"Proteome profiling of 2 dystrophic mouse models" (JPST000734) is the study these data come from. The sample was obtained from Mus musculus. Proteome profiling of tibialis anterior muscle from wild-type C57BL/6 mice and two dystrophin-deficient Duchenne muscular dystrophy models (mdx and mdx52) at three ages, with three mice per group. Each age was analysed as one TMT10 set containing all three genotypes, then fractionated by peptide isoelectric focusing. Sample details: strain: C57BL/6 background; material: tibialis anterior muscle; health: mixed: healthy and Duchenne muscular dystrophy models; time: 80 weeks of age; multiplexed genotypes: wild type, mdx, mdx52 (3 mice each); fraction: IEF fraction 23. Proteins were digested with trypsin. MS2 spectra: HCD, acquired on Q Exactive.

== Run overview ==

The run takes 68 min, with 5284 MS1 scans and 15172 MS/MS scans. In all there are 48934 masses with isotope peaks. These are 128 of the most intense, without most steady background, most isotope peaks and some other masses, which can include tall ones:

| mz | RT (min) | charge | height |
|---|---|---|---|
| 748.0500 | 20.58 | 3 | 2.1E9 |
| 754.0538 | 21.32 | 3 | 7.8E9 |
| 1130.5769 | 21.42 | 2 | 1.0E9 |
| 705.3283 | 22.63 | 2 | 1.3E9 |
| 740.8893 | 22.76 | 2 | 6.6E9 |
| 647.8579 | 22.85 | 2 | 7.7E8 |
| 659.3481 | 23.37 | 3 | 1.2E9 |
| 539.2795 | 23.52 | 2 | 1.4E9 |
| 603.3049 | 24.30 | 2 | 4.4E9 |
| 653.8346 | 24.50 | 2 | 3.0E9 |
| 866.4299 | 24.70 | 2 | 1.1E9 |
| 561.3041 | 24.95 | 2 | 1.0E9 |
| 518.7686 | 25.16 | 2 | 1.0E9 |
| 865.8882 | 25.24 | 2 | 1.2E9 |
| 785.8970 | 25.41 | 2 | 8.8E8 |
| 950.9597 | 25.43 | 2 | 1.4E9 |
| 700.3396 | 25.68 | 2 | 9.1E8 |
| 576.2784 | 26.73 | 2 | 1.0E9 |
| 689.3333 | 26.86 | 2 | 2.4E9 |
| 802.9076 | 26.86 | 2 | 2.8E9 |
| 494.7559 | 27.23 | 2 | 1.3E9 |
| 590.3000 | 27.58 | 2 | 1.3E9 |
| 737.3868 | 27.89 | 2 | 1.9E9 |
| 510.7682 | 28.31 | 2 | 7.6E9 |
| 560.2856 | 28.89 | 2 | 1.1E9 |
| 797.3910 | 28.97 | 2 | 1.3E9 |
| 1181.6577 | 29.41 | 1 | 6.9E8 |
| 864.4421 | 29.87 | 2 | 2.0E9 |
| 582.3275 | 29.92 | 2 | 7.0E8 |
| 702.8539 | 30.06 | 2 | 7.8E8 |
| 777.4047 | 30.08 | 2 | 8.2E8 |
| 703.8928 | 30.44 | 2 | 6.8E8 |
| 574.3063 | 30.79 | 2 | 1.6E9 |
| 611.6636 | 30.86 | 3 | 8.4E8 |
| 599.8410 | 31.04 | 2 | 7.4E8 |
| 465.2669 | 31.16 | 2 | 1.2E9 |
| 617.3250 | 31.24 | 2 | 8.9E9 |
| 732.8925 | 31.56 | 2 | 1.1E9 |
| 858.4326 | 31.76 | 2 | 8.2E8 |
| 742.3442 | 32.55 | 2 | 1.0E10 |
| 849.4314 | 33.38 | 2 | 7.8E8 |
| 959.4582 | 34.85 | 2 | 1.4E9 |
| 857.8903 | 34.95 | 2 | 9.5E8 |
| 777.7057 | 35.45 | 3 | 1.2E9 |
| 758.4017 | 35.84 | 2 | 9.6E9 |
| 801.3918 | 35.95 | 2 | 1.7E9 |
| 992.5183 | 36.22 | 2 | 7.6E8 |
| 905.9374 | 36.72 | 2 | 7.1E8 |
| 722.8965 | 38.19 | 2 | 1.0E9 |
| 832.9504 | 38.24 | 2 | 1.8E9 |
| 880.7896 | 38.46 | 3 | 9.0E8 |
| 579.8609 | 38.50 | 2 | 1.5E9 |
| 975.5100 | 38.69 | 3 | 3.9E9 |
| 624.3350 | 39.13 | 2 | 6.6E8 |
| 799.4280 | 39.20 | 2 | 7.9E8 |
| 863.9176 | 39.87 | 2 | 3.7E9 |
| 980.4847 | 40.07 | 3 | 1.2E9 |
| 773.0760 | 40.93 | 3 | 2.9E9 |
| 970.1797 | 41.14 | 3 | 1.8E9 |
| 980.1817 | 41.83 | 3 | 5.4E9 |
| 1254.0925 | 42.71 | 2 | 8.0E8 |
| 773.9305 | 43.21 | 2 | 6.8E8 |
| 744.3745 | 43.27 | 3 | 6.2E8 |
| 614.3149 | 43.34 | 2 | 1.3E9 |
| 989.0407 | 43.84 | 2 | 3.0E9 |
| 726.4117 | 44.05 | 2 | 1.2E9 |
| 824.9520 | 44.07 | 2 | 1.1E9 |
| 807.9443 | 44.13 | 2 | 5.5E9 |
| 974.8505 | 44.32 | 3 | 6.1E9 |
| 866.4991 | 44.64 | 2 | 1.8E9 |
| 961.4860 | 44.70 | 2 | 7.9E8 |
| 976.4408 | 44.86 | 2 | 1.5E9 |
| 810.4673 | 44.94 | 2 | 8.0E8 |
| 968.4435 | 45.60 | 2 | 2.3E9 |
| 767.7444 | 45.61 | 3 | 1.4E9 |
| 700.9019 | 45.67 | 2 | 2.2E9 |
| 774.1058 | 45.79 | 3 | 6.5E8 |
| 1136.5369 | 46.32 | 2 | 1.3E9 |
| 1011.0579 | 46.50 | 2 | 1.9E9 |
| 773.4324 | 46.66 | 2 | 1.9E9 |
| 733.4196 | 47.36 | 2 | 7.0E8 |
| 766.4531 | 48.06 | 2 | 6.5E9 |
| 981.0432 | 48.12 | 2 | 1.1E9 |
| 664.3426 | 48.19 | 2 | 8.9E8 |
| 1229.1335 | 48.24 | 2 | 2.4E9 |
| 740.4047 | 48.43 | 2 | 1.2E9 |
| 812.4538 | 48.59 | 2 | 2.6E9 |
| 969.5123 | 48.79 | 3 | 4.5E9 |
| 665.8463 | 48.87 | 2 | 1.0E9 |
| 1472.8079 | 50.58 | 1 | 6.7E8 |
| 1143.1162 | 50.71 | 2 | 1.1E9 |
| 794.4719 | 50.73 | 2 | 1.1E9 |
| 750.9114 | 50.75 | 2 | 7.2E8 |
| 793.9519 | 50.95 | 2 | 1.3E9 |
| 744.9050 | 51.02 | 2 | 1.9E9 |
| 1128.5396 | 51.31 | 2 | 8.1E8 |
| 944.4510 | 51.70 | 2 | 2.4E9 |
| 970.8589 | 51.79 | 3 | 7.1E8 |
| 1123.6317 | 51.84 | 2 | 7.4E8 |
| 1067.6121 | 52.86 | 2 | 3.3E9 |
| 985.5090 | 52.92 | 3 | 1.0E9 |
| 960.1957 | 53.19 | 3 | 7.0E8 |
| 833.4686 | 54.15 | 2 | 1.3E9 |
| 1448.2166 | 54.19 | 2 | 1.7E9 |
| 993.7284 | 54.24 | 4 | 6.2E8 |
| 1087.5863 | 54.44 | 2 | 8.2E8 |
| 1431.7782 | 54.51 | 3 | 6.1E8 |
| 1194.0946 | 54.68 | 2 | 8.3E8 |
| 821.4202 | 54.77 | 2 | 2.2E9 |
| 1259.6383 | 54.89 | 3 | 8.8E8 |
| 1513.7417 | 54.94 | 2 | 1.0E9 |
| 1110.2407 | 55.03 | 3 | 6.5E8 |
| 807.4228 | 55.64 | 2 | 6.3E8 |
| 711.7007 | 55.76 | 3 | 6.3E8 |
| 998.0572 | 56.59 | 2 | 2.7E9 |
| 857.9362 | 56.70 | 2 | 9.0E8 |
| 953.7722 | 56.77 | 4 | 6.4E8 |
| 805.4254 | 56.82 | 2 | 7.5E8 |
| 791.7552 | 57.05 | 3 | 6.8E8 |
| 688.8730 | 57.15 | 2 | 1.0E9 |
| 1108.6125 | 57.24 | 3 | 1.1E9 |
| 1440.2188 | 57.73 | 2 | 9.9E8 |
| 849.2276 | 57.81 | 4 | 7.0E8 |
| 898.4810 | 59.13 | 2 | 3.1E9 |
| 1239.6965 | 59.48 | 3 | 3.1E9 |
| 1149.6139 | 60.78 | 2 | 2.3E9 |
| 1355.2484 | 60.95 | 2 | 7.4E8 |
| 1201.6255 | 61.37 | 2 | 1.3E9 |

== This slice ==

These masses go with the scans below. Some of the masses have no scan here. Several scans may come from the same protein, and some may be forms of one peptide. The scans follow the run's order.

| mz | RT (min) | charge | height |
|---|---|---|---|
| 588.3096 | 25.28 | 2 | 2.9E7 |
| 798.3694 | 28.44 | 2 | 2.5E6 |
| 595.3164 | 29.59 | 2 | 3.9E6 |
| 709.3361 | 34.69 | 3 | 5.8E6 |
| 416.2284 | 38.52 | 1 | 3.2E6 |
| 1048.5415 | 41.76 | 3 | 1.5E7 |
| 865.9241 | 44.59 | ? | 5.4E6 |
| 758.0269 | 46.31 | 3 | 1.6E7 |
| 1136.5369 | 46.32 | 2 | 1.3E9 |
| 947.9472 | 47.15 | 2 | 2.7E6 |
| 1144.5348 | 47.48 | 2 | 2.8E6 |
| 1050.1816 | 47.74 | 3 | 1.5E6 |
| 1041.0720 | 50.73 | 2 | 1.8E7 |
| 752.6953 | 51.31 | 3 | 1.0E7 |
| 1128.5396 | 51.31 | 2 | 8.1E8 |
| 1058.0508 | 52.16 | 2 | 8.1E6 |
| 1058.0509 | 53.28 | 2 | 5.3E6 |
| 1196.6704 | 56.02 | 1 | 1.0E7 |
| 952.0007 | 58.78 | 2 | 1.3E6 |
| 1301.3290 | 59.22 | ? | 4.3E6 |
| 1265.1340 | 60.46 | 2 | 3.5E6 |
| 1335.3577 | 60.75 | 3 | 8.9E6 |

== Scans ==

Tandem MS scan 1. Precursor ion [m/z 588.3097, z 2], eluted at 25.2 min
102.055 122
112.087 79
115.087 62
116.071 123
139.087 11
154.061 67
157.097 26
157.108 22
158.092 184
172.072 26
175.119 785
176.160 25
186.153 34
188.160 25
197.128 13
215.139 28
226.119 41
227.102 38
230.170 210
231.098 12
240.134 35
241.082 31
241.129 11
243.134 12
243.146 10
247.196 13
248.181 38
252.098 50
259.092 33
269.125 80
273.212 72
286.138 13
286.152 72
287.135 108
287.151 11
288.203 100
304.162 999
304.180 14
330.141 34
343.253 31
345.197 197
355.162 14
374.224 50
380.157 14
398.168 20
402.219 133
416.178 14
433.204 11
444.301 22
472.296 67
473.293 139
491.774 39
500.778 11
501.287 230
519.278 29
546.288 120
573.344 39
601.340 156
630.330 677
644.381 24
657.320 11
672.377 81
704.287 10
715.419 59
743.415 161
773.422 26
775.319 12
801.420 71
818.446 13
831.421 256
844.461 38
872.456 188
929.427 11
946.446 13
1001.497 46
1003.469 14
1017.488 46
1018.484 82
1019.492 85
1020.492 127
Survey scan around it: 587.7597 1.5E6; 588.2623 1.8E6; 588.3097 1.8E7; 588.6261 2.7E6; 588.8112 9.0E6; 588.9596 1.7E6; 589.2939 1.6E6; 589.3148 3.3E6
Interpretation: (+229.16)-DGVEIEER, probability 99%
Interpreted peaks:
imm E	102.055
imm R-NH3	112.087
int GV	157.097
y1-H2O	157.108
y1-NH3	158.092
y1	175.119
int EI-CO	215.139
intact tag	230.170
int EE-CO	231.098
int EE-H2O	241.082
int EI	243.134
int EE	259.092
int GVE	286.138
y2-H2O	286.152
y2-NH3	287.135
y2	304.162
b1	345.197
a2	374.224
b2	402.219
y3-NH3	416.178
y3	433.204
a3	473.293
b3	501.287
y4	546.288
b4	630.330
y5-H2O	657.320
a5	715.419
b5	743.415
y7	831.421
a6	844.461
b6	872.456
b7	1001.497

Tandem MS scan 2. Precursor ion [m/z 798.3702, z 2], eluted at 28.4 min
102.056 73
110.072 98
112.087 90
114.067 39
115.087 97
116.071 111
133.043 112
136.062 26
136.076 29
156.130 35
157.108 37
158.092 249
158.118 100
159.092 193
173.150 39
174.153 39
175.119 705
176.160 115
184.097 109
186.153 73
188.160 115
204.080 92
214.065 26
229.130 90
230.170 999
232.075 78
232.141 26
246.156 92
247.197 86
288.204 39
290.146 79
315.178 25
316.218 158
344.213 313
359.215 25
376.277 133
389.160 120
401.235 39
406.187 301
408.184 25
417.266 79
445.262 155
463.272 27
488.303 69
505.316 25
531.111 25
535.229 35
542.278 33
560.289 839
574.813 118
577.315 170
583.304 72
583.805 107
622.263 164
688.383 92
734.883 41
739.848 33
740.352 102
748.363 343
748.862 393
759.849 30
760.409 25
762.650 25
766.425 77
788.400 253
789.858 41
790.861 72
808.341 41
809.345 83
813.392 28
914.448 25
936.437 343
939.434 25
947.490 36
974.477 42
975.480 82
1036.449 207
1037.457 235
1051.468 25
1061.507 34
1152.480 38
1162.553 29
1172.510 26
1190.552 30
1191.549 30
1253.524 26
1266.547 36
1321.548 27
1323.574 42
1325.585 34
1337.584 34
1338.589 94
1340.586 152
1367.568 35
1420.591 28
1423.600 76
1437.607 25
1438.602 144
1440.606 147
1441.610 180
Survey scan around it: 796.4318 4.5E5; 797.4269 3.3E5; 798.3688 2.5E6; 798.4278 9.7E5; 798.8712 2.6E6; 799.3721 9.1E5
Interpretation: (+229.16)-NTDK(+100.02)WSEC(+57.02)AR, probability 90%
Interpreted peaks:
imm E	102.056
imm R-NH3	112.087
imm C(cam)	133.043
y1-H2O	157.108
y1-NH3	158.092
imm W	159.092
y1	175.119
y2-NH3	229.130
intact tag	230.170
y2	246.156
a1	316.218
b1	344.213
y3-NH3	389.160
y3	406.187
a2	417.266
b2	445.262
y4	535.229
b3-H2O	542.278
b3	560.289
y5	622.263
a4	760.409
b4	788.400
p-NH3++	789.858
y6	808.341
b5	974.477
y7	1036.449
y7 M+1	1037.457
b6	1061.507
a7	1162.553
b7	1190.552
b7 M+1	1191.549

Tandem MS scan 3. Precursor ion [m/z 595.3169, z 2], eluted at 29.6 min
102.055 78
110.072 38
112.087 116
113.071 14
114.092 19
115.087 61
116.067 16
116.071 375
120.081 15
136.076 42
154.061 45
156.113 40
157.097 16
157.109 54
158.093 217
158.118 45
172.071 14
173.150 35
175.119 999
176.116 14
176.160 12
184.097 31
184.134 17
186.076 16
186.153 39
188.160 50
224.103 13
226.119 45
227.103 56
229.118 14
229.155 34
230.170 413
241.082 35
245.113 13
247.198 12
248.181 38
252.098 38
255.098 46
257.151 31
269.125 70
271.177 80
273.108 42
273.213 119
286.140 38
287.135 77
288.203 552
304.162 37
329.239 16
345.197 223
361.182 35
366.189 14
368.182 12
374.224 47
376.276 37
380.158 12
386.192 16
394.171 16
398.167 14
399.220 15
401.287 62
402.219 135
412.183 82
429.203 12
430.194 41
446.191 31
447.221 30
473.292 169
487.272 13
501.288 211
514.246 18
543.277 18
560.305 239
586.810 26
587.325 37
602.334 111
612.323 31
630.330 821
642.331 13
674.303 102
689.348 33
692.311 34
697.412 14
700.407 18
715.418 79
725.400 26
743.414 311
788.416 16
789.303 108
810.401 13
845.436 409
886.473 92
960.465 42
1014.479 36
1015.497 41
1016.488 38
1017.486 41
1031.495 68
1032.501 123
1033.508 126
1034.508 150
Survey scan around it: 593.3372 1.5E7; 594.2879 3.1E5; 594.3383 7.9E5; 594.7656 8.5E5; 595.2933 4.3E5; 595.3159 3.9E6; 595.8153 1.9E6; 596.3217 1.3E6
Relative to scan 1, this peptide measures about 14.01 Da heavier. The peaks in common include scan 1's b1, b2, b3, b4, b5, y1 and y2. Moved by the same mass: scan 1's b6 to 886.473, y3 to 447.221, y4 to 560.305, y7 to 845.436.
Interpretation: (+229.16)-DGVEIE(+14.02)ER, probability 90%
Interpreted peaks:
imm E	102.055
imm R-NH3	112.087
int GV	157.097
y1-H2O	157.109
y1-NH3	158.093
y1	175.119
int VE	229.118
int IE(+14.02)-CO	229.155
intact tag	230.170
int E(+14.02)E-CO	245.113
int E(+14.02)E-H2O	255.098
int IE(+14.02)	257.151
int E(+14.02)E	273.108
int GVE	286.140
y2-NH3	287.135
y2	304.162
b1	345.197
int EIE(+14.02)-H2O	368.182
a2	374.224
int EIE(+14.02)	386.192
b2	402.219
y3-NH3	430.194
y3	447.221
a3	473.292
b3	501.288
y4-NH3	543.277
y4	560.305
p-NH3++	586.810
a4	602.334
b4-H2O	612.323
b4	630.330
y5	689.348
a5	715.418
b5-H2O	725.400
b5	743.414
y6	788.416
y7	845.436
b6	886.473

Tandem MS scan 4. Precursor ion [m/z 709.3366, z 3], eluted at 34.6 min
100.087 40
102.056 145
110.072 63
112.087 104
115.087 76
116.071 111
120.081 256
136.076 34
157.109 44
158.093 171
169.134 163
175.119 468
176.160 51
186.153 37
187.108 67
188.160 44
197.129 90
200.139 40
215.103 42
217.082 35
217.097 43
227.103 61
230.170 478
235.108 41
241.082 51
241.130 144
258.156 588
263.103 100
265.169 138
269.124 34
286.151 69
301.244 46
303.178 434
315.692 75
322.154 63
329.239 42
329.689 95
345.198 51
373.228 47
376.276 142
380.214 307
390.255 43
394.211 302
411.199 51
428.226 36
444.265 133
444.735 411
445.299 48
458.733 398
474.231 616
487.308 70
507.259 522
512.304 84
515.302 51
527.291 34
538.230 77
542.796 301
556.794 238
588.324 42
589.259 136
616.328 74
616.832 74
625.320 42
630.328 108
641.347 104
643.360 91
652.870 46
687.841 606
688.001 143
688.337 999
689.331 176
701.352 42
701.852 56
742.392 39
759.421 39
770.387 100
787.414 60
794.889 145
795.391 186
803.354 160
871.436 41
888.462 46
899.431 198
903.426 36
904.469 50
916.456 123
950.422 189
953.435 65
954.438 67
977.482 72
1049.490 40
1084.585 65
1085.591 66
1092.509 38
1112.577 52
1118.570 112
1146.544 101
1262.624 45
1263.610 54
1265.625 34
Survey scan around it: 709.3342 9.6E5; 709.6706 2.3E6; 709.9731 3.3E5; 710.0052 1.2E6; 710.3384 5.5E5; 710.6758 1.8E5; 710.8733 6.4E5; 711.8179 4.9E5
Interpretation: (+229.16)-E(+14.02)REEEPVFDVDSEM(+15.99)R, probability 90%
Interpreted peaks:
imm E	102.056
imm R-NH3	112.087
imm F	120.081
y1-H2O	157.109
y1-NH3	158.093
y1	175.119
y3-H2O++	217.097
intact tag	230.170
y2-CH4SO	258.156
b2++	265.169
y2	322.154
b3++	329.689
b1	373.228
b4++	394.211
b5++	458.733
y4-CH4SO	474.231
b6++	507.259
b2-NH3	512.304
y4	538.230
b7++	556.794
y5-CH4SO	589.259
b8++	630.328
b3-NH3	641.347
b9++	687.841
p-CH4SO+++	688.001
b9++ M+1	688.337
a4	759.421
b4-NH3	770.387
b4	787.414
b11++	794.889
b11++ M+1	795.391
y7-CH4SO	803.354
a5	888.462
b5-NH3	899.431
b5	916.456
y8-CH4SO	950.422
y9-CH4SO	1049.490
a7	1084.585
a7 M+1	1085.591
b7	1112.577
y10-CH4SO	1146.544

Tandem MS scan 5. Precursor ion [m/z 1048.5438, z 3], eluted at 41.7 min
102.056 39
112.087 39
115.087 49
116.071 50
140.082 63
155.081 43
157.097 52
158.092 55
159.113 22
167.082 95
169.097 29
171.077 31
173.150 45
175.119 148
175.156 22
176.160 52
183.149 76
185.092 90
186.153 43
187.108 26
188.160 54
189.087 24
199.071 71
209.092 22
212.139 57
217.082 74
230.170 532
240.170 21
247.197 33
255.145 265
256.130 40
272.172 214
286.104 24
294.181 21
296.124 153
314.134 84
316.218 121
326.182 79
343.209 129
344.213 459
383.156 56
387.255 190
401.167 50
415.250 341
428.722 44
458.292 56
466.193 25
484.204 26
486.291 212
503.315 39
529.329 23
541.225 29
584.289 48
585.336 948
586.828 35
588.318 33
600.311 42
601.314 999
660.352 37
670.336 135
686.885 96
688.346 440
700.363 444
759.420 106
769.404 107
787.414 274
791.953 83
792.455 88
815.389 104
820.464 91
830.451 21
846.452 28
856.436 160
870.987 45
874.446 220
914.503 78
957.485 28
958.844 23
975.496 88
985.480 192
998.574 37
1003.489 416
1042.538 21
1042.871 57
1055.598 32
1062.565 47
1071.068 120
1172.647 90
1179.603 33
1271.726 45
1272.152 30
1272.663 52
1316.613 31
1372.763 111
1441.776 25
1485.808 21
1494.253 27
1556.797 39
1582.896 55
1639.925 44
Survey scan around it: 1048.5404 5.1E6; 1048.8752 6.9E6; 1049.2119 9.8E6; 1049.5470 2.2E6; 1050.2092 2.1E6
Interpretation: (+229.16)-NAADSVSEPSESTGPITVK(+229.16)DDVE(+14.02)APR, probability 90%
Interpreted peaks:
imm E	102.056
imm R-NH3	112.087
int GP	155.081
int PS-CO	157.097
y1-NH3	158.092
int SV-CO	159.113
int PS-H2O	167.082
int AP	169.097
int ST-H2O	171.077
y1	175.119
int PS	185.092
int SV	187.108
int ST	189.087
int SE-H2O	199.071
int SE	217.082
intact tag	230.170
y2-NH3	255.145
int TGP	256.130
y2	272.172
int SEP-H2O	296.124
int SEP	314.134
a1	316.218
y3-NH3	326.182
y3	343.209
b1	344.213
a2	387.255
int SEPS	401.167
b2	415.250
a3	458.292
b3	486.291
b4-NH3	584.289
y5	585.336
y8++	586.828
int K(+229.16)DD	588.318
b4	601.314
a5	660.352
b5-H2O	670.336
y10++	686.885
b5	688.346
y6	700.363
a6	759.420
b6-H2O	769.404
b6	787.414
y12++	791.953
y12++ M+1	792.455
y7	815.389
y13++	820.464
a7	846.452
b7-H2O	856.436
y14++	870.987
b7	874.446
y15++	914.503
a8	975.496
b8-H2O	985.480
b8	1003.489
p-H2O+++	1042.538
p-NH3+++	1042.871
y18++	1071.068
y8	1172.647
y9	1271.726
y22++	1272.152
y22++ M+1	1272.663
b11	1316.613
y10	1372.763
y12	1582.896
y13	1639.925

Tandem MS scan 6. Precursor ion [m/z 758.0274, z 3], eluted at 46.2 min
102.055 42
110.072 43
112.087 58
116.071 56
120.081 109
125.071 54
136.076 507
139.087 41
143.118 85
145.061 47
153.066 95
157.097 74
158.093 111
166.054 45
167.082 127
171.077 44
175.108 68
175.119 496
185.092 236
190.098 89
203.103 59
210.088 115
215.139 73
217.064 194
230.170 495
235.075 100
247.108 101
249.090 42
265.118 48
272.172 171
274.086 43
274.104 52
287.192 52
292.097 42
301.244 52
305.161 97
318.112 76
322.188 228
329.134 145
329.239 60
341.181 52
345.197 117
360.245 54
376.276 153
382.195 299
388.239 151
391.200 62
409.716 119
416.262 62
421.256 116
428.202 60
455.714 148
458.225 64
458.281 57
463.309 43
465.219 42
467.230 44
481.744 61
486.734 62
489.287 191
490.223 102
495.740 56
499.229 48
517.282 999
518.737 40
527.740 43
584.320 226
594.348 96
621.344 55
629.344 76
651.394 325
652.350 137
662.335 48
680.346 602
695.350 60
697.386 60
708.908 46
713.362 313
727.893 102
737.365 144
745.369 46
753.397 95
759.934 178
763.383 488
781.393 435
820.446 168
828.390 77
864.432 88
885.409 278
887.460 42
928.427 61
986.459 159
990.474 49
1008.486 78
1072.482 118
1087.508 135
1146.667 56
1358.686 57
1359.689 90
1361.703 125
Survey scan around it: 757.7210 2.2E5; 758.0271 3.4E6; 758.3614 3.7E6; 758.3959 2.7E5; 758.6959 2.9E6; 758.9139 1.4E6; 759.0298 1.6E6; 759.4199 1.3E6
Interpretation: (+229.16)-GTEYTM(+15.99)SGLTTGDEYVFR, probability 99%
Interpreted peaks:
imm E	102.055
imm R-NH3	112.087
imm F	120.081
imm Y	136.076
int SG	145.061
y1-NH3	158.093
int TT-CO	175.108
y1	175.119
int TT-H2O	185.092
int TT	203.103
int LT	215.139
int M(+15.99)S-H2O	217.064
intact tag	230.170
int M(+15.99)S	235.075
int YT-H2O	247.108
int TM(+15.99)	249.090
int YT	265.118
int M(+15.99)SG-H2O	274.086
int TGD	274.104
b1	287.192
int M(+15.99)SG	292.097
y2-NH3	305.161
y2	322.188
a2	360.245
b2	388.239
y3	421.256
a3	489.287
b3	517.282
y4	584.320
a4	652.350
b4-H2O	662.335
b4	680.346
y5-H2O	695.350
y5	713.362
a5	753.397
b5-H2O	763.383
b5	781.393
y6	828.390
b6-CH4SO	864.432
y7	885.409
b6	928.427
y8	986.459
b8-CH4SO	1008.486
b8	1072.482
y9	1087.508

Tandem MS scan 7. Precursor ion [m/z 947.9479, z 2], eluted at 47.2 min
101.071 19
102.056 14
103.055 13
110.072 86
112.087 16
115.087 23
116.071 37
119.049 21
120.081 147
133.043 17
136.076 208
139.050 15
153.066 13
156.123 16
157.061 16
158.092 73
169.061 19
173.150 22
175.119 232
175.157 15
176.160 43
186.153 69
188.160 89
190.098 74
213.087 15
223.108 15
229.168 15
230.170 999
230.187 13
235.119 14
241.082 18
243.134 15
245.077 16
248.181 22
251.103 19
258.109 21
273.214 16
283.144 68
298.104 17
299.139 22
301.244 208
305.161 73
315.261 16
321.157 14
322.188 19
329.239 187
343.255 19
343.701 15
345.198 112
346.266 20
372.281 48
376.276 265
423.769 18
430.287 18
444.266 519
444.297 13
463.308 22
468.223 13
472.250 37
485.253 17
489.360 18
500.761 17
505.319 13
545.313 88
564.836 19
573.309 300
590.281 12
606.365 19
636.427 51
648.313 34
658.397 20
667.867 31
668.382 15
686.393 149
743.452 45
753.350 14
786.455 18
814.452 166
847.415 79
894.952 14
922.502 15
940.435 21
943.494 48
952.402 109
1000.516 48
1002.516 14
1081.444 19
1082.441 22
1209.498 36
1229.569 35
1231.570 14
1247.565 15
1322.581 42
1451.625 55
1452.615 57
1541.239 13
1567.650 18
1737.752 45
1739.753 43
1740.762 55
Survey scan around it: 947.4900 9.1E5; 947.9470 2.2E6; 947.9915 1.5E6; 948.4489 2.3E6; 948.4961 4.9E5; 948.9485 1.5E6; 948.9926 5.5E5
Interpretation: (+229.16)-VDQ(+0.98)LQEGC(+57.02)SYYFR, probability 99%
Interpreted peaks:
imm Q	101.071
imm E	102.056
imm R-NH3	112.087
imm F	120.081
imm C(cam)	133.043
imm Y	136.076
y1-NH3	158.092
y1	175.119
int SY-CO	223.108
intact tag	230.170
int Q(+0.98)L	243.134
int DQ(+0.98)	245.077
int SY	251.103
int QE	258.109
a1	301.244
y2-NH3	305.161
y2	322.188
b1	329.239
b2	444.266
y3-NH3	468.223
y3	485.253
a3	545.313
b3	573.309
y4	648.313
a4	658.397
b4-H2O	668.382
b4	686.393
a5	786.455
b5	814.452
b6	943.494
y7	952.402
b7	1000.516
y8	1081.444
y8 M+1	1082.441
y9	1209.498
b9-H2O	1229.569
b9	1247.565
y10	1322.581
y11	1451.625

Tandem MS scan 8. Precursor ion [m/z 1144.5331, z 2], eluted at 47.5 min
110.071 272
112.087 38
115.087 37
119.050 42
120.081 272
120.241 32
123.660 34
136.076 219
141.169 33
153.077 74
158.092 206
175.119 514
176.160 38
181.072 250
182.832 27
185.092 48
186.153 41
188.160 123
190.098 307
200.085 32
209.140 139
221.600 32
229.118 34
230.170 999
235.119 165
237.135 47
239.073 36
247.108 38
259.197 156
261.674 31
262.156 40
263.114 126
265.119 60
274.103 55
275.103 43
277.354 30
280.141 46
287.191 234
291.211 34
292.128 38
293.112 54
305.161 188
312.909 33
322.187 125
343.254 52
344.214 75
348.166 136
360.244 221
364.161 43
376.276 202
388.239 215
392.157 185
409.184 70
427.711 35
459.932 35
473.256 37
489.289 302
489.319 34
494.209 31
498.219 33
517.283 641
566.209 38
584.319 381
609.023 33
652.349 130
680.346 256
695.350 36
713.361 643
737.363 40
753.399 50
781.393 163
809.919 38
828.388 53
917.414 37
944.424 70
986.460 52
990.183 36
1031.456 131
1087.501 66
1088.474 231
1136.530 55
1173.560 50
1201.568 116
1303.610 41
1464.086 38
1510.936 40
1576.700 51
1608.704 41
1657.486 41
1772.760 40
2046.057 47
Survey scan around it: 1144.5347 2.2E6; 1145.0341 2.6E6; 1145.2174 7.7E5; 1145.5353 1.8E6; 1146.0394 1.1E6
Compared with scan 6, the neutral mass is about 15.99 Da heavier. Shared peaks include that scan's b5, y1, y2, y4, y5, y6, y8 and y9. Moved by the same mass: that scan's b6 to 944.424, b8 to 1088.474.
Interpretation: (+229.16)-GTEYTM(+31.99)SGLTTGDEYVFR, probability 90%
Interpreted peaks:
imm R-NH3	112.087
imm F	120.081
imm Y	136.076
y1-NH3	158.092
y1	175.119
intact tag	230.170
int YT-H2O	247.108
a1	259.197
int YT	265.119
int TGD	274.103
int EY-H2O	275.103
b1	287.191
int EY	293.112
y2-NH3	305.161
y2	322.187
a2	360.244
b2	388.239
a3	489.289
b3	517.283
y4	584.319
a4	652.349
b4	680.346
y5-H2O	695.350
y5	713.361
a5	753.399
b5	781.393
y6	828.388
b6	944.424
y8	986.460
b7	1031.456
y9	1087.501
b8	1088.474
a9	1173.560
b9	1201.568

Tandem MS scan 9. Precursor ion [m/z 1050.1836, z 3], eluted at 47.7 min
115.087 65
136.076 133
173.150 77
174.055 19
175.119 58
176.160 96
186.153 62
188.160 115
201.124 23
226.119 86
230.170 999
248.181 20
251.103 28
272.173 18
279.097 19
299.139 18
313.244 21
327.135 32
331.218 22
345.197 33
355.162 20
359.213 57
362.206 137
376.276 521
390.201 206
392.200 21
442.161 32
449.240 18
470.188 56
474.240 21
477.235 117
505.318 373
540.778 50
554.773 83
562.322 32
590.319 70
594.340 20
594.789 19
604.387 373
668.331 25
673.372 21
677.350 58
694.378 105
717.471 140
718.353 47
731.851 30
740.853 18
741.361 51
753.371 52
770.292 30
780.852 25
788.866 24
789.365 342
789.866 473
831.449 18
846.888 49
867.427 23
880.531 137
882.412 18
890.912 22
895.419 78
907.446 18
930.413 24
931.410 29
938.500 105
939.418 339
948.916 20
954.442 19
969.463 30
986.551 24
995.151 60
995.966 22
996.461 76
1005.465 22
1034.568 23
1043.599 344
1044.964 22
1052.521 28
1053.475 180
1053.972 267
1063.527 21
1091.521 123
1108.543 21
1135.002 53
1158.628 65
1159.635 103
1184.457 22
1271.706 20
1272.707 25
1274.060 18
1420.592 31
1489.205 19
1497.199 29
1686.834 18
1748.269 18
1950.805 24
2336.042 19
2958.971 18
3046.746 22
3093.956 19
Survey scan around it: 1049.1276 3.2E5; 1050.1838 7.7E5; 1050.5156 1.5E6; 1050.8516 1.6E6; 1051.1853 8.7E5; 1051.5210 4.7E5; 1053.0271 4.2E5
Interpretation: (+229.16)-C(+57.02)SLSW(+31.99)GRPQEDGGADIDYYIVEK(+229.16), probability 90%
Interpreted peaks:
imm Y	136.076
int SL	201.124
int PQ	226.119
intact tag	230.170
int DY-CO	251.103
int DY	279.097
int YY-CO	299.139
int YY	327.135
int PQE	355.162
a1	362.206
y1	376.276
b1	390.201
int DYY	442.161
a2	449.240
int PQED	470.188
b2	477.235
y2	505.318
b7++	554.773
a3	562.322
b3	590.319
b8-NH3++	594.789
y3	604.387
b4	677.350
y4	717.471
b10++	731.851
b11-NH3++	780.852
b11++	789.365
b11++ M+1	789.866
a5	867.427
y5	880.531
b5	895.419
b15-H2O++	930.413
b15++	939.418
b16++	995.966
y6	1043.599
b17-NH3++	1044.964
b17++	1053.475
b17++ M+1	1053.972
b7-NH3	1091.521
b7	1108.543
b18++	1135.002
y7	1158.628
y8	1271.706
y8 M+1	1272.707
y13	1686.834

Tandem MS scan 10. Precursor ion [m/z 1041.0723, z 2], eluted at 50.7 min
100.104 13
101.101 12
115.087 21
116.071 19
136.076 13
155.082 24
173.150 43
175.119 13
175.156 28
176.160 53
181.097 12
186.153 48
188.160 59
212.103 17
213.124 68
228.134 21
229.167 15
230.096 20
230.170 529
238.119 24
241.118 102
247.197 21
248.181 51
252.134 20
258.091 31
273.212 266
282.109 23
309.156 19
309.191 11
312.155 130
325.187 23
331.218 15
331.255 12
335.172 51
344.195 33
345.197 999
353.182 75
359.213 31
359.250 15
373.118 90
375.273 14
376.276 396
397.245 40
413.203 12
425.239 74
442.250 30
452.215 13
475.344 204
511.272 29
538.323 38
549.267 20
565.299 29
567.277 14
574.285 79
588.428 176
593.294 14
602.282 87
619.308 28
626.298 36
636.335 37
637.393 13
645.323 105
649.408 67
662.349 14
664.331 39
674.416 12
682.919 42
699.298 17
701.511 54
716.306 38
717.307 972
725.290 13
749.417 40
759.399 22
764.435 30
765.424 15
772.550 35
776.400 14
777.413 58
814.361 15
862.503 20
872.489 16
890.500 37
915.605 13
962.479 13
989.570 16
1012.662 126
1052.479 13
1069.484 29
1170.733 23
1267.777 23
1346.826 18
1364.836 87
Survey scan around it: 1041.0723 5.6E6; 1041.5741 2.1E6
Interpretation: (+229.16)-DPC(+57.02)DPPGTPE(+14.02)AIIVK(+229.16), probability 90%
Interpreted peaks:
int PG	155.082
int PE(+14.02)-CO	213.124
int PC(+57.02)-CO	230.096
intact tag	230.170
int PE(+14.02)	241.118
int PPG	252.134
int PC(+57.02)	258.091
int PE(+14.02)A	312.155
b1	345.197
int PPGT	353.182
y1-NH3	359.250
int PC(+57.02)D	373.118
y1	376.276
int TPE(+14.02)A	413.203
int PE(+14.02)AI	425.239
b2	442.250
y2	475.344
int PE(+14.02)AII	538.323
int PGTPE(+14.02)A	567.277
a3	574.285
y3	588.428
int PPGTPE(+14.02)	593.294
b3	602.282
int PE(+14.02)AIIV	637.393
y11++	682.919
b4-H2O	699.298
y4	701.511
b4	717.307
y5	772.550
b5	814.361
y6	915.605
y7	1012.662
b8	1069.484
y9	1170.733
y10	1267.777
y11-H2O	1346.826
y11	1364.836

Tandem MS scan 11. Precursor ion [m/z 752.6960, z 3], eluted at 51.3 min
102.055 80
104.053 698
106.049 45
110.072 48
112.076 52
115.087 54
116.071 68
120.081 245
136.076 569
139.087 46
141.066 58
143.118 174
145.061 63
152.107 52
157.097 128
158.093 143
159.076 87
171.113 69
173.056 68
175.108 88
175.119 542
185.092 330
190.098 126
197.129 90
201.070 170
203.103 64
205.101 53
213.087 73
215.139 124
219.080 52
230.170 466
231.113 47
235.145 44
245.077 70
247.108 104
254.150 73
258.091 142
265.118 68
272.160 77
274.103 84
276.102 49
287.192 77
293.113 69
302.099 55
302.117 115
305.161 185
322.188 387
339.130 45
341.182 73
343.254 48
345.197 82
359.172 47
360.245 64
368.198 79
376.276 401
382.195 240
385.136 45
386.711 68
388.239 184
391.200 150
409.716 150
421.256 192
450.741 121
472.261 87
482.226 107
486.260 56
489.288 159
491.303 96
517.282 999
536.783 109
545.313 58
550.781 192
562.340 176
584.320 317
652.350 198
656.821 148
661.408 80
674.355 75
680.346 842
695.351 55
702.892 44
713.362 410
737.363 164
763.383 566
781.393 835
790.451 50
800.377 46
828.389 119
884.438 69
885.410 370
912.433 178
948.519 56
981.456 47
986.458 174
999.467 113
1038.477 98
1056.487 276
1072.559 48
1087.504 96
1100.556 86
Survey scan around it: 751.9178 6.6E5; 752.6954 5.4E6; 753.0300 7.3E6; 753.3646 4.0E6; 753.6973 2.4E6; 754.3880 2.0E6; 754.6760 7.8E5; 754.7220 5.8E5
Relative to scan 6, this peptide measures about 15.99 Da lighter. The peaks in common include scan 6's y2, y3, y4, y5, y6, y7, y8 and y9. Shifted by that mass: scan 6's b6 to 912.433, b8 to 1056.487.
Interpretation: (+229.16)-GTEYTMSGLTTGDEYVFR, probability 99%
Interpreted peaks:
imm E	102.055
imm M	104.053
imm F	120.081
imm Y	136.076
int TG-H2O	141.066
int GL-CO	143.118
int SG	145.061
y1-NH3	158.093
int TG	159.076
int GL	171.113
int GD	173.056
int TT-CO	175.108
y1	175.119
int TT-H2O	185.092
int LT-H2O	197.129
int MS-H2O	201.070
int TT	203.103
int LT	215.139
int MS	219.080
intact tag	230.170
int DE	245.077
int YT-H2O	247.108
int GLT-H2O	254.150
int MSG-H2O	258.091
int YT	265.118
int GLT	272.160
int TGD	274.103
int MSG	276.102
b1	287.192
int EY	293.113
int GDE	302.099
y2-NH3	305.161
y2	322.188
a2	360.245
b2	388.239
y3	421.256
a3	489.288
b3	517.282
y4	584.320
a4	652.350
b4	680.346
y5-H2O	695.351
y5	713.362
b5-H2O	763.383
b5	781.393
y6	828.389
a6	884.438
y7	885.410
b6	912.433
b7-H2O	981.456
y8	986.458
b7	999.467
b8-H2O	1038.477
b8	1056.487
y9	1087.504

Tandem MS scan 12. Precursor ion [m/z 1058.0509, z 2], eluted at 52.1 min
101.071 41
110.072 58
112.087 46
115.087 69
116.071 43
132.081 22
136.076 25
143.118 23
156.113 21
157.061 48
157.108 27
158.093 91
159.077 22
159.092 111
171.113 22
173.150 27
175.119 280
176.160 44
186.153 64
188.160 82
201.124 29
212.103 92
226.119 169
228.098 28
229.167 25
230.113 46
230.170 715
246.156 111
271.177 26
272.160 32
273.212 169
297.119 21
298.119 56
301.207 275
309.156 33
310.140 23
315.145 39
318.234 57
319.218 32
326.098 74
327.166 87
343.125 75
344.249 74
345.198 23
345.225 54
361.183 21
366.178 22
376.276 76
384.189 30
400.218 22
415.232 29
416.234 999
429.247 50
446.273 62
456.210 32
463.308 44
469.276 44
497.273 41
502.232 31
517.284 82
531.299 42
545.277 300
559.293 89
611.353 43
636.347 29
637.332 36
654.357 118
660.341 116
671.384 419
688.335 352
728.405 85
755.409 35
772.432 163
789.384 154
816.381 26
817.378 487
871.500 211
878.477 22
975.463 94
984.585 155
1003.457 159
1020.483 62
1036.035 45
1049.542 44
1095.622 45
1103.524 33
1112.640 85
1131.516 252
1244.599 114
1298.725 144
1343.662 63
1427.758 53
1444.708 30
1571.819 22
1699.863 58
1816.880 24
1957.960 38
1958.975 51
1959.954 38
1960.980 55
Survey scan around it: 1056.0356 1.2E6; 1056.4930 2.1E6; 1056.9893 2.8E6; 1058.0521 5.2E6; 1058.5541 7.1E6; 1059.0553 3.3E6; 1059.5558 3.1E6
Interpretation: (+229.16)-ADEE(+14.02)EWQIVTPQTGLR, probability 70% / (+229.16)-ADE(+14.02)EEWQIVTPQTGLR, probability 20%
The peaks do not settle the modification site.
Interpreted peaks for the first candidate:
imm Q	101.071
imm R-NH3	112.087
int GL-CO	143.118
y1-H2O	157.108
y1-NH3	158.093
int TG	159.077
imm W	159.092
int GL	171.113
y1	175.119
int VT	201.124
int QT-H2O	212.103
int PQ	226.119
int QT	230.113
intact tag	230.170
y2-NH3	271.177
int TGL	272.160
a1	273.212
b1	301.207
int TPQ-H2O	309.156
int WQ	315.145
int TPQ	327.166
y3	345.225
int PQTG	384.189
int QTGL	400.218
b2	416.234
y4-NH3	429.247
y4	446.273
int PQTGL	497.273
a3	517.284
b3	545.277
y6-NH3	654.357
a4	660.341
y6	671.384
b4	688.335
y7-NH3	755.409
y7	772.432
a5	789.384
b5	817.378
y8	871.500
a6	975.463
y9	984.585
b6	1003.457
p-NH3++	1049.542
y10-NH3	1095.622
a7	1103.524
y10	1112.640
b7	1131.516
b8	1244.599
y11	1298.725
b9	1343.662
y12	1427.758
b10	1444.708
y14	1699.863

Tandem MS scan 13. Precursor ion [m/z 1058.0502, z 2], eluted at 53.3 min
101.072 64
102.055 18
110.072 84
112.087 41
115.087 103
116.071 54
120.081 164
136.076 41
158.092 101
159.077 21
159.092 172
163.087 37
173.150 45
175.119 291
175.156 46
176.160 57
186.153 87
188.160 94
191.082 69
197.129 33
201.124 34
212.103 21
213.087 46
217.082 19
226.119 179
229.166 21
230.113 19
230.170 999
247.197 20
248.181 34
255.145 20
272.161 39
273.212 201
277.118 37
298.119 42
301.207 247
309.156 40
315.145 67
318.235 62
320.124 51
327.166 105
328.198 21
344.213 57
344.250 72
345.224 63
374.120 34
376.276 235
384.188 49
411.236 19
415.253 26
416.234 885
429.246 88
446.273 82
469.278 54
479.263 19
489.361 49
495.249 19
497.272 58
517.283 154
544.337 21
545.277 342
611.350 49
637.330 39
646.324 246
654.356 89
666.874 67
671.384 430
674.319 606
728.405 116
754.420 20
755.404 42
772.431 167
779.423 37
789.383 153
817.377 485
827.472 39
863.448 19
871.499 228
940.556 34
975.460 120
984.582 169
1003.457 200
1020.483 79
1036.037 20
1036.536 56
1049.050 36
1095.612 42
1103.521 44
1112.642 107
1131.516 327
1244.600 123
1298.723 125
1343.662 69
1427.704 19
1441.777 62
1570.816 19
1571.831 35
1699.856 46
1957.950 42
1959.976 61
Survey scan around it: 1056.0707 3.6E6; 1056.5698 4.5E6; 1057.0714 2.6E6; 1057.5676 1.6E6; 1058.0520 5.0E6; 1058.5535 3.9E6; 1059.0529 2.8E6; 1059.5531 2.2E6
Interpretation: (+229.16)-ADEEE(+14.02)WQIVTPQTGLR, probability 90%
Interpreted peaks:
imm Q	101.072
imm E	102.055
imm R-NH3	112.087
y1-NH3	158.092
int TG	159.077
imm W	159.092
y1	175.119
int VT	201.124
int QT-H2O	212.103
int PQ	226.119
int QT	230.113
intact tag	230.170
int TGL	272.161
a1	273.212
b1	301.207
int TPQ-H2O	309.156
int WQ	315.145
int TPQ	327.166
y3-NH3	328.198
y3	345.224
int DEE	374.120
int PQTG	384.188
b2	416.234
y4-NH3	429.246
y4	446.273
int PQTGL	497.272
a3	517.283
b3	545.277
a4	646.324
y6-NH3	654.356
y6	671.384
b4	674.319
y7-H2O	754.420
y7-NH3	755.404
y7	772.431
a5	789.383
b5	817.377
y8	871.499
a6	975.460
y9	984.582
b6	1003.457
p-H2O++	1049.050
y10-NH3	1095.612
a7	1103.521
y10	1112.642
b7	1131.516
b8	1244.600
y11	1298.723
b9	1343.662
y12	1441.777
y13	1570.816
y13 M+1	1571.831
y14	1699.856

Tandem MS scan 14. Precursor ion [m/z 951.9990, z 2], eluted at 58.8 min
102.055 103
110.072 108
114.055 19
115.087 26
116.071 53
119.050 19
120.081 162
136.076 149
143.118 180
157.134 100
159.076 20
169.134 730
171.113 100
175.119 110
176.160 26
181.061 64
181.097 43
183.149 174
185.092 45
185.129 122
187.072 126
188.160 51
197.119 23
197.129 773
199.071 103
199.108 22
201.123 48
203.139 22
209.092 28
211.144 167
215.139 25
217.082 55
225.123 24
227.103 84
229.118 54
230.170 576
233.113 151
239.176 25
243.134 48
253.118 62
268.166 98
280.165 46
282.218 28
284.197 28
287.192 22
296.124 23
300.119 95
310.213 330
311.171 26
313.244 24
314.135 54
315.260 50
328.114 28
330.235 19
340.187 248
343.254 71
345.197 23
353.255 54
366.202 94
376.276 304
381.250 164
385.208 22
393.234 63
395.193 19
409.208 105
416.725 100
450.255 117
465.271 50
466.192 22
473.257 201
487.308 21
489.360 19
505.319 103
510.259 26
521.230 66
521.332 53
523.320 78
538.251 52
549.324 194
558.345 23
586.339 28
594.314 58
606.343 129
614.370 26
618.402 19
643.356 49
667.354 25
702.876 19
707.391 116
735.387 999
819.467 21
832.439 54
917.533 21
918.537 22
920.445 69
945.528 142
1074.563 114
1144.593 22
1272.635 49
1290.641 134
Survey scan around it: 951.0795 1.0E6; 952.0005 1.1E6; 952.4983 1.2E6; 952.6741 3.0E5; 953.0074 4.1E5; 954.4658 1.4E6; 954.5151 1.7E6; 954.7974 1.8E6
Interpretation: (+229.16)-YGVGEPLESEPVLAVD, probability 99%
Interpreted peaks:
imm E	102.055
imm Y	136.076
intact tag	230.170
y2	233.113
int VLA	284.197
int SEP-H2O	296.124
int PVL	310.213
int SEP	314.135
int EPL	340.187
int PVLA	381.250
b1	393.234
b2	450.255
a3	521.332
b3	549.324
b4	606.343
a5	707.391
b5	735.387
b6	832.439
a7	917.533
a7 M+1	918.537
b7	945.528
b8	1074.563
b10-H2O	1272.635
b10	1290.641

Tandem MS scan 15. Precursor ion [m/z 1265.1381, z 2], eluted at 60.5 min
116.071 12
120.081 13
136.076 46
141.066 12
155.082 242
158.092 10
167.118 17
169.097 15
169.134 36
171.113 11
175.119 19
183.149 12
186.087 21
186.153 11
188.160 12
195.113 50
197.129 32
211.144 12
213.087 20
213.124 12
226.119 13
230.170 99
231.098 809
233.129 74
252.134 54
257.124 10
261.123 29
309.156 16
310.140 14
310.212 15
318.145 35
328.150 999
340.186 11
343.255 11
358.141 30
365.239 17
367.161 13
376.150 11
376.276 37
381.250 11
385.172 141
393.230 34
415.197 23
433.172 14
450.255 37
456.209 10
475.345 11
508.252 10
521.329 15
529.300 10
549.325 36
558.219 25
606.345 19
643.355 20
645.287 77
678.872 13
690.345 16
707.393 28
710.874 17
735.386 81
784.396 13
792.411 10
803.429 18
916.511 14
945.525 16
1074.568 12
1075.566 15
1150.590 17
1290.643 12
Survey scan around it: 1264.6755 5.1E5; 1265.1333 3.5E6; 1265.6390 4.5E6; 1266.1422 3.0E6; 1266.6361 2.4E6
Against scan 14, the neutral mass is about 626.28 Da heavier. The peaks in common include that scan's b1, b2, b3, b4, b5, b7, b8 and b10.
Interpretation: (+229.16)-YGVGEPLESEPVLAVDPYGPPD, probability 99%
Interpreted peaks:
imm Y	136.076
int GP	155.082
int PP-CO	167.118
int PV-CO	169.134
int AV	171.113
int PL-CO	183.149
int PP	195.113
int PV	197.129
int PL	211.144
y2-H2O	213.087
intact tag	230.170
y2	231.098
int PY-CO	233.129
int GPP	252.134
int PY	261.123
y3-H2O	310.140
int PVL	310.212
int PYG	318.145
y3	328.150
int EPL	340.186
a1	365.239
y4-H2O	367.161
int DPY	376.150
int PVLA	381.250
y4	385.172
b1	393.230
int PYGP	415.197
int DPYG	433.172
b2	450.255
a3	521.329
b3	549.325
b4	606.345
y6	645.287
a5	707.393
b5	735.386
b7	945.525
b8	1074.568
b8 M+1	1075.566
b10	1290.643

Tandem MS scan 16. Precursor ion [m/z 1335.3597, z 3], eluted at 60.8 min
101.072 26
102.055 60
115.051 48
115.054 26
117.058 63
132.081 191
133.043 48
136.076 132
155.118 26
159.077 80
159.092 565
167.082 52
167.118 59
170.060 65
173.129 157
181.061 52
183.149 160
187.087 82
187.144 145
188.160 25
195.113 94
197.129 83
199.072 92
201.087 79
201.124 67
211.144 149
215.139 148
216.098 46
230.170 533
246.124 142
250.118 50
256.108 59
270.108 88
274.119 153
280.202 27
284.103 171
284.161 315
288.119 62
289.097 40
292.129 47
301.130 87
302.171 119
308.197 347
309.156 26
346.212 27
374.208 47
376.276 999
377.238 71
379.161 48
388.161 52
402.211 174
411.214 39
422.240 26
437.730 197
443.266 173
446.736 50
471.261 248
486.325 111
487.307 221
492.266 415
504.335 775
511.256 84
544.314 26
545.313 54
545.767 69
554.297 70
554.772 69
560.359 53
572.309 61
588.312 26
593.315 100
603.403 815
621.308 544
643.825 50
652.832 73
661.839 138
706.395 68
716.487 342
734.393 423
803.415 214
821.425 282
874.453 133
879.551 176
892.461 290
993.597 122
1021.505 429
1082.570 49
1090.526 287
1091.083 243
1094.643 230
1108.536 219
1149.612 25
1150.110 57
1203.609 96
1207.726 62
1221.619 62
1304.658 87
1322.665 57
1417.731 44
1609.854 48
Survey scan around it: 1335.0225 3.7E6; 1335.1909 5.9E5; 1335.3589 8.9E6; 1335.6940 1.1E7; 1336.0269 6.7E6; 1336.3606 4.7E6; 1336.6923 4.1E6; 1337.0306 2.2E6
Interpretation: (+229.16)-FDEISAESITLSWNPPLYTGGC(+57.02)QITNYIVQK(+229.16) picked at isotope +1, probability 95%
Interpreted peaks:
imm Q	101.072
imm E	102.055
int GG	115.051
imm C(cam)	133.043
imm Y	136.076
int SA	159.077
imm W	159.092
int PP-CO	167.118
int IS-CO	173.129
int PL-CO	183.149
int IT-CO	187.144
int PP	195.113
int IT-H2O	197.129
int AE	201.087
int IS	201.124
int PL	211.144
int IT	215.139
int TN	216.098
intact tag	230.170
int SW-CO	246.124
int SW-H2O	256.108
int SAE-H2O	270.108
int SW	274.119
int SIT-H2O	284.161
int SAE	288.119
int C(+57.02)Q	289.097
int WN	301.130
int SIT	302.171
int PPL	308.197
int NPP	309.156
int PLY	374.208
y1	376.276
b1	377.238
int TNY	379.161
int SWN	388.161
int NPPL	422.240
int PPLY	471.261
y2-H2O	486.325
y2-NH3	487.307
b2	492.266
y2	504.335
int PPLYT	572.309
a3	593.315
y3	603.403
b3	621.308
a4	706.395
y4	716.487
b4	734.393
b5-H2O	803.415
b5	821.425
b6-H2O	874.453
y5	879.551
b6	892.461
y6	993.597
b7	1021.505
y17-NH3++	1082.570
b8-H2O	1090.526
y17++	1091.083
y7	1094.643
b8	1108.536
b9-H2O	1203.609
y8	1207.726
b9	1221.619
b10-H2O	1304.658
b10	1322.665
b11-H2O	1417.731
y12	1609.854

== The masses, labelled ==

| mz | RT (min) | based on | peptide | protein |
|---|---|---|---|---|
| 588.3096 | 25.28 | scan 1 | (+229.16)-DGVEIEER | Ttn |
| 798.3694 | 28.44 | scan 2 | (+229.16)-NTDK(+100.02)WSEC(+57.02)AR | Ttn |
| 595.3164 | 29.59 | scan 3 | (+229.16)-DGVEIE(+14.02)ER | Ttn |
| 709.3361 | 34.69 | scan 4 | (+229.16)-E(+14.02)REEEPVFDVDSEM(+15.99)R | Ttn |
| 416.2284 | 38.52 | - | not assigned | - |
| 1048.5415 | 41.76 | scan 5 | (+229.16)-NAADSVSEPSESTGPITVK(+229.16)DDVE(+14.02)APR | Ttn |
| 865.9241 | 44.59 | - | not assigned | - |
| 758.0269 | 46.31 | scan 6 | (+229.16)-GTEYTM(+15.99)SGLTTGDEYVFR | Ttn |
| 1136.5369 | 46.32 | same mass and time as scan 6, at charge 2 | (+229.16)-GTEYTM(+15.99)SGLTTGDEYVFR | Ttn |
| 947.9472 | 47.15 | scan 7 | (+229.16)-VDQ(+0.98)LQEGC(+57.02)SYYFR | Ttn |
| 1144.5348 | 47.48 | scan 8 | (+229.16)-GTEYTM(+31.99)SGLTTGDEYVFR | Ttn |
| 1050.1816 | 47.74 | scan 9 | (+229.16)-C(+57.02)SLSW(+31.99)GRPQEDGGADIDYYIVEK(+229.16) | Ttn |
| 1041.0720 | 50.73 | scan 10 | (+229.16)-DPC(+57.02)DPPGTPE(+14.02)AIIVK(+229.16) | Ttn |
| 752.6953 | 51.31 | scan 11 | (+229.16)-GTEYTMSGLTTGDEYVFR | Ttn |
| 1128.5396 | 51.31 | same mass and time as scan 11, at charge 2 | (+229.16)-GTEYTMSGLTTGDEYVFR | Ttn |
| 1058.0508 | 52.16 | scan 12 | (+229.16)-ADEE(+14.02)EWQIVTPQTGLR (site uncertain) | Ttn |
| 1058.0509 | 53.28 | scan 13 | (+229.16)-ADEEE(+14.02)WQIVTPQTGLR | Ttn |
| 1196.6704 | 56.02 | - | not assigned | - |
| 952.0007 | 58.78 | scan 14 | (+229.16)-YGVGEPLESEPVLAVD | Ttn |
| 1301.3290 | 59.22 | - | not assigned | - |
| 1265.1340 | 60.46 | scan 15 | (+229.16)-YGVGEPLESEPVLAVDPYGPPD | Ttn |
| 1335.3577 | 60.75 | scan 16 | (+229.16)-FDEISAESITLSWNPPLYTGGC(+57.02)QITNYIVQK(+229.16) picked at isotope +1 | Ttn |

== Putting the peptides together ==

- Scans 1, 2, 3, 4, 5, 6, 7, 8, 9, 10, 11, 12, 13, 14, 15 and 16: 12 peptides of Titin (Ttn, A2ASS6). These scans cover residues 23424-23445, 23801-23813, 24962-24971, 25121-25151, 25308-25322, 25750-25765, 27552-27577, 27615-27622, 27689-27711, 27928-27945 and 27968-27982 of its 35213 residues.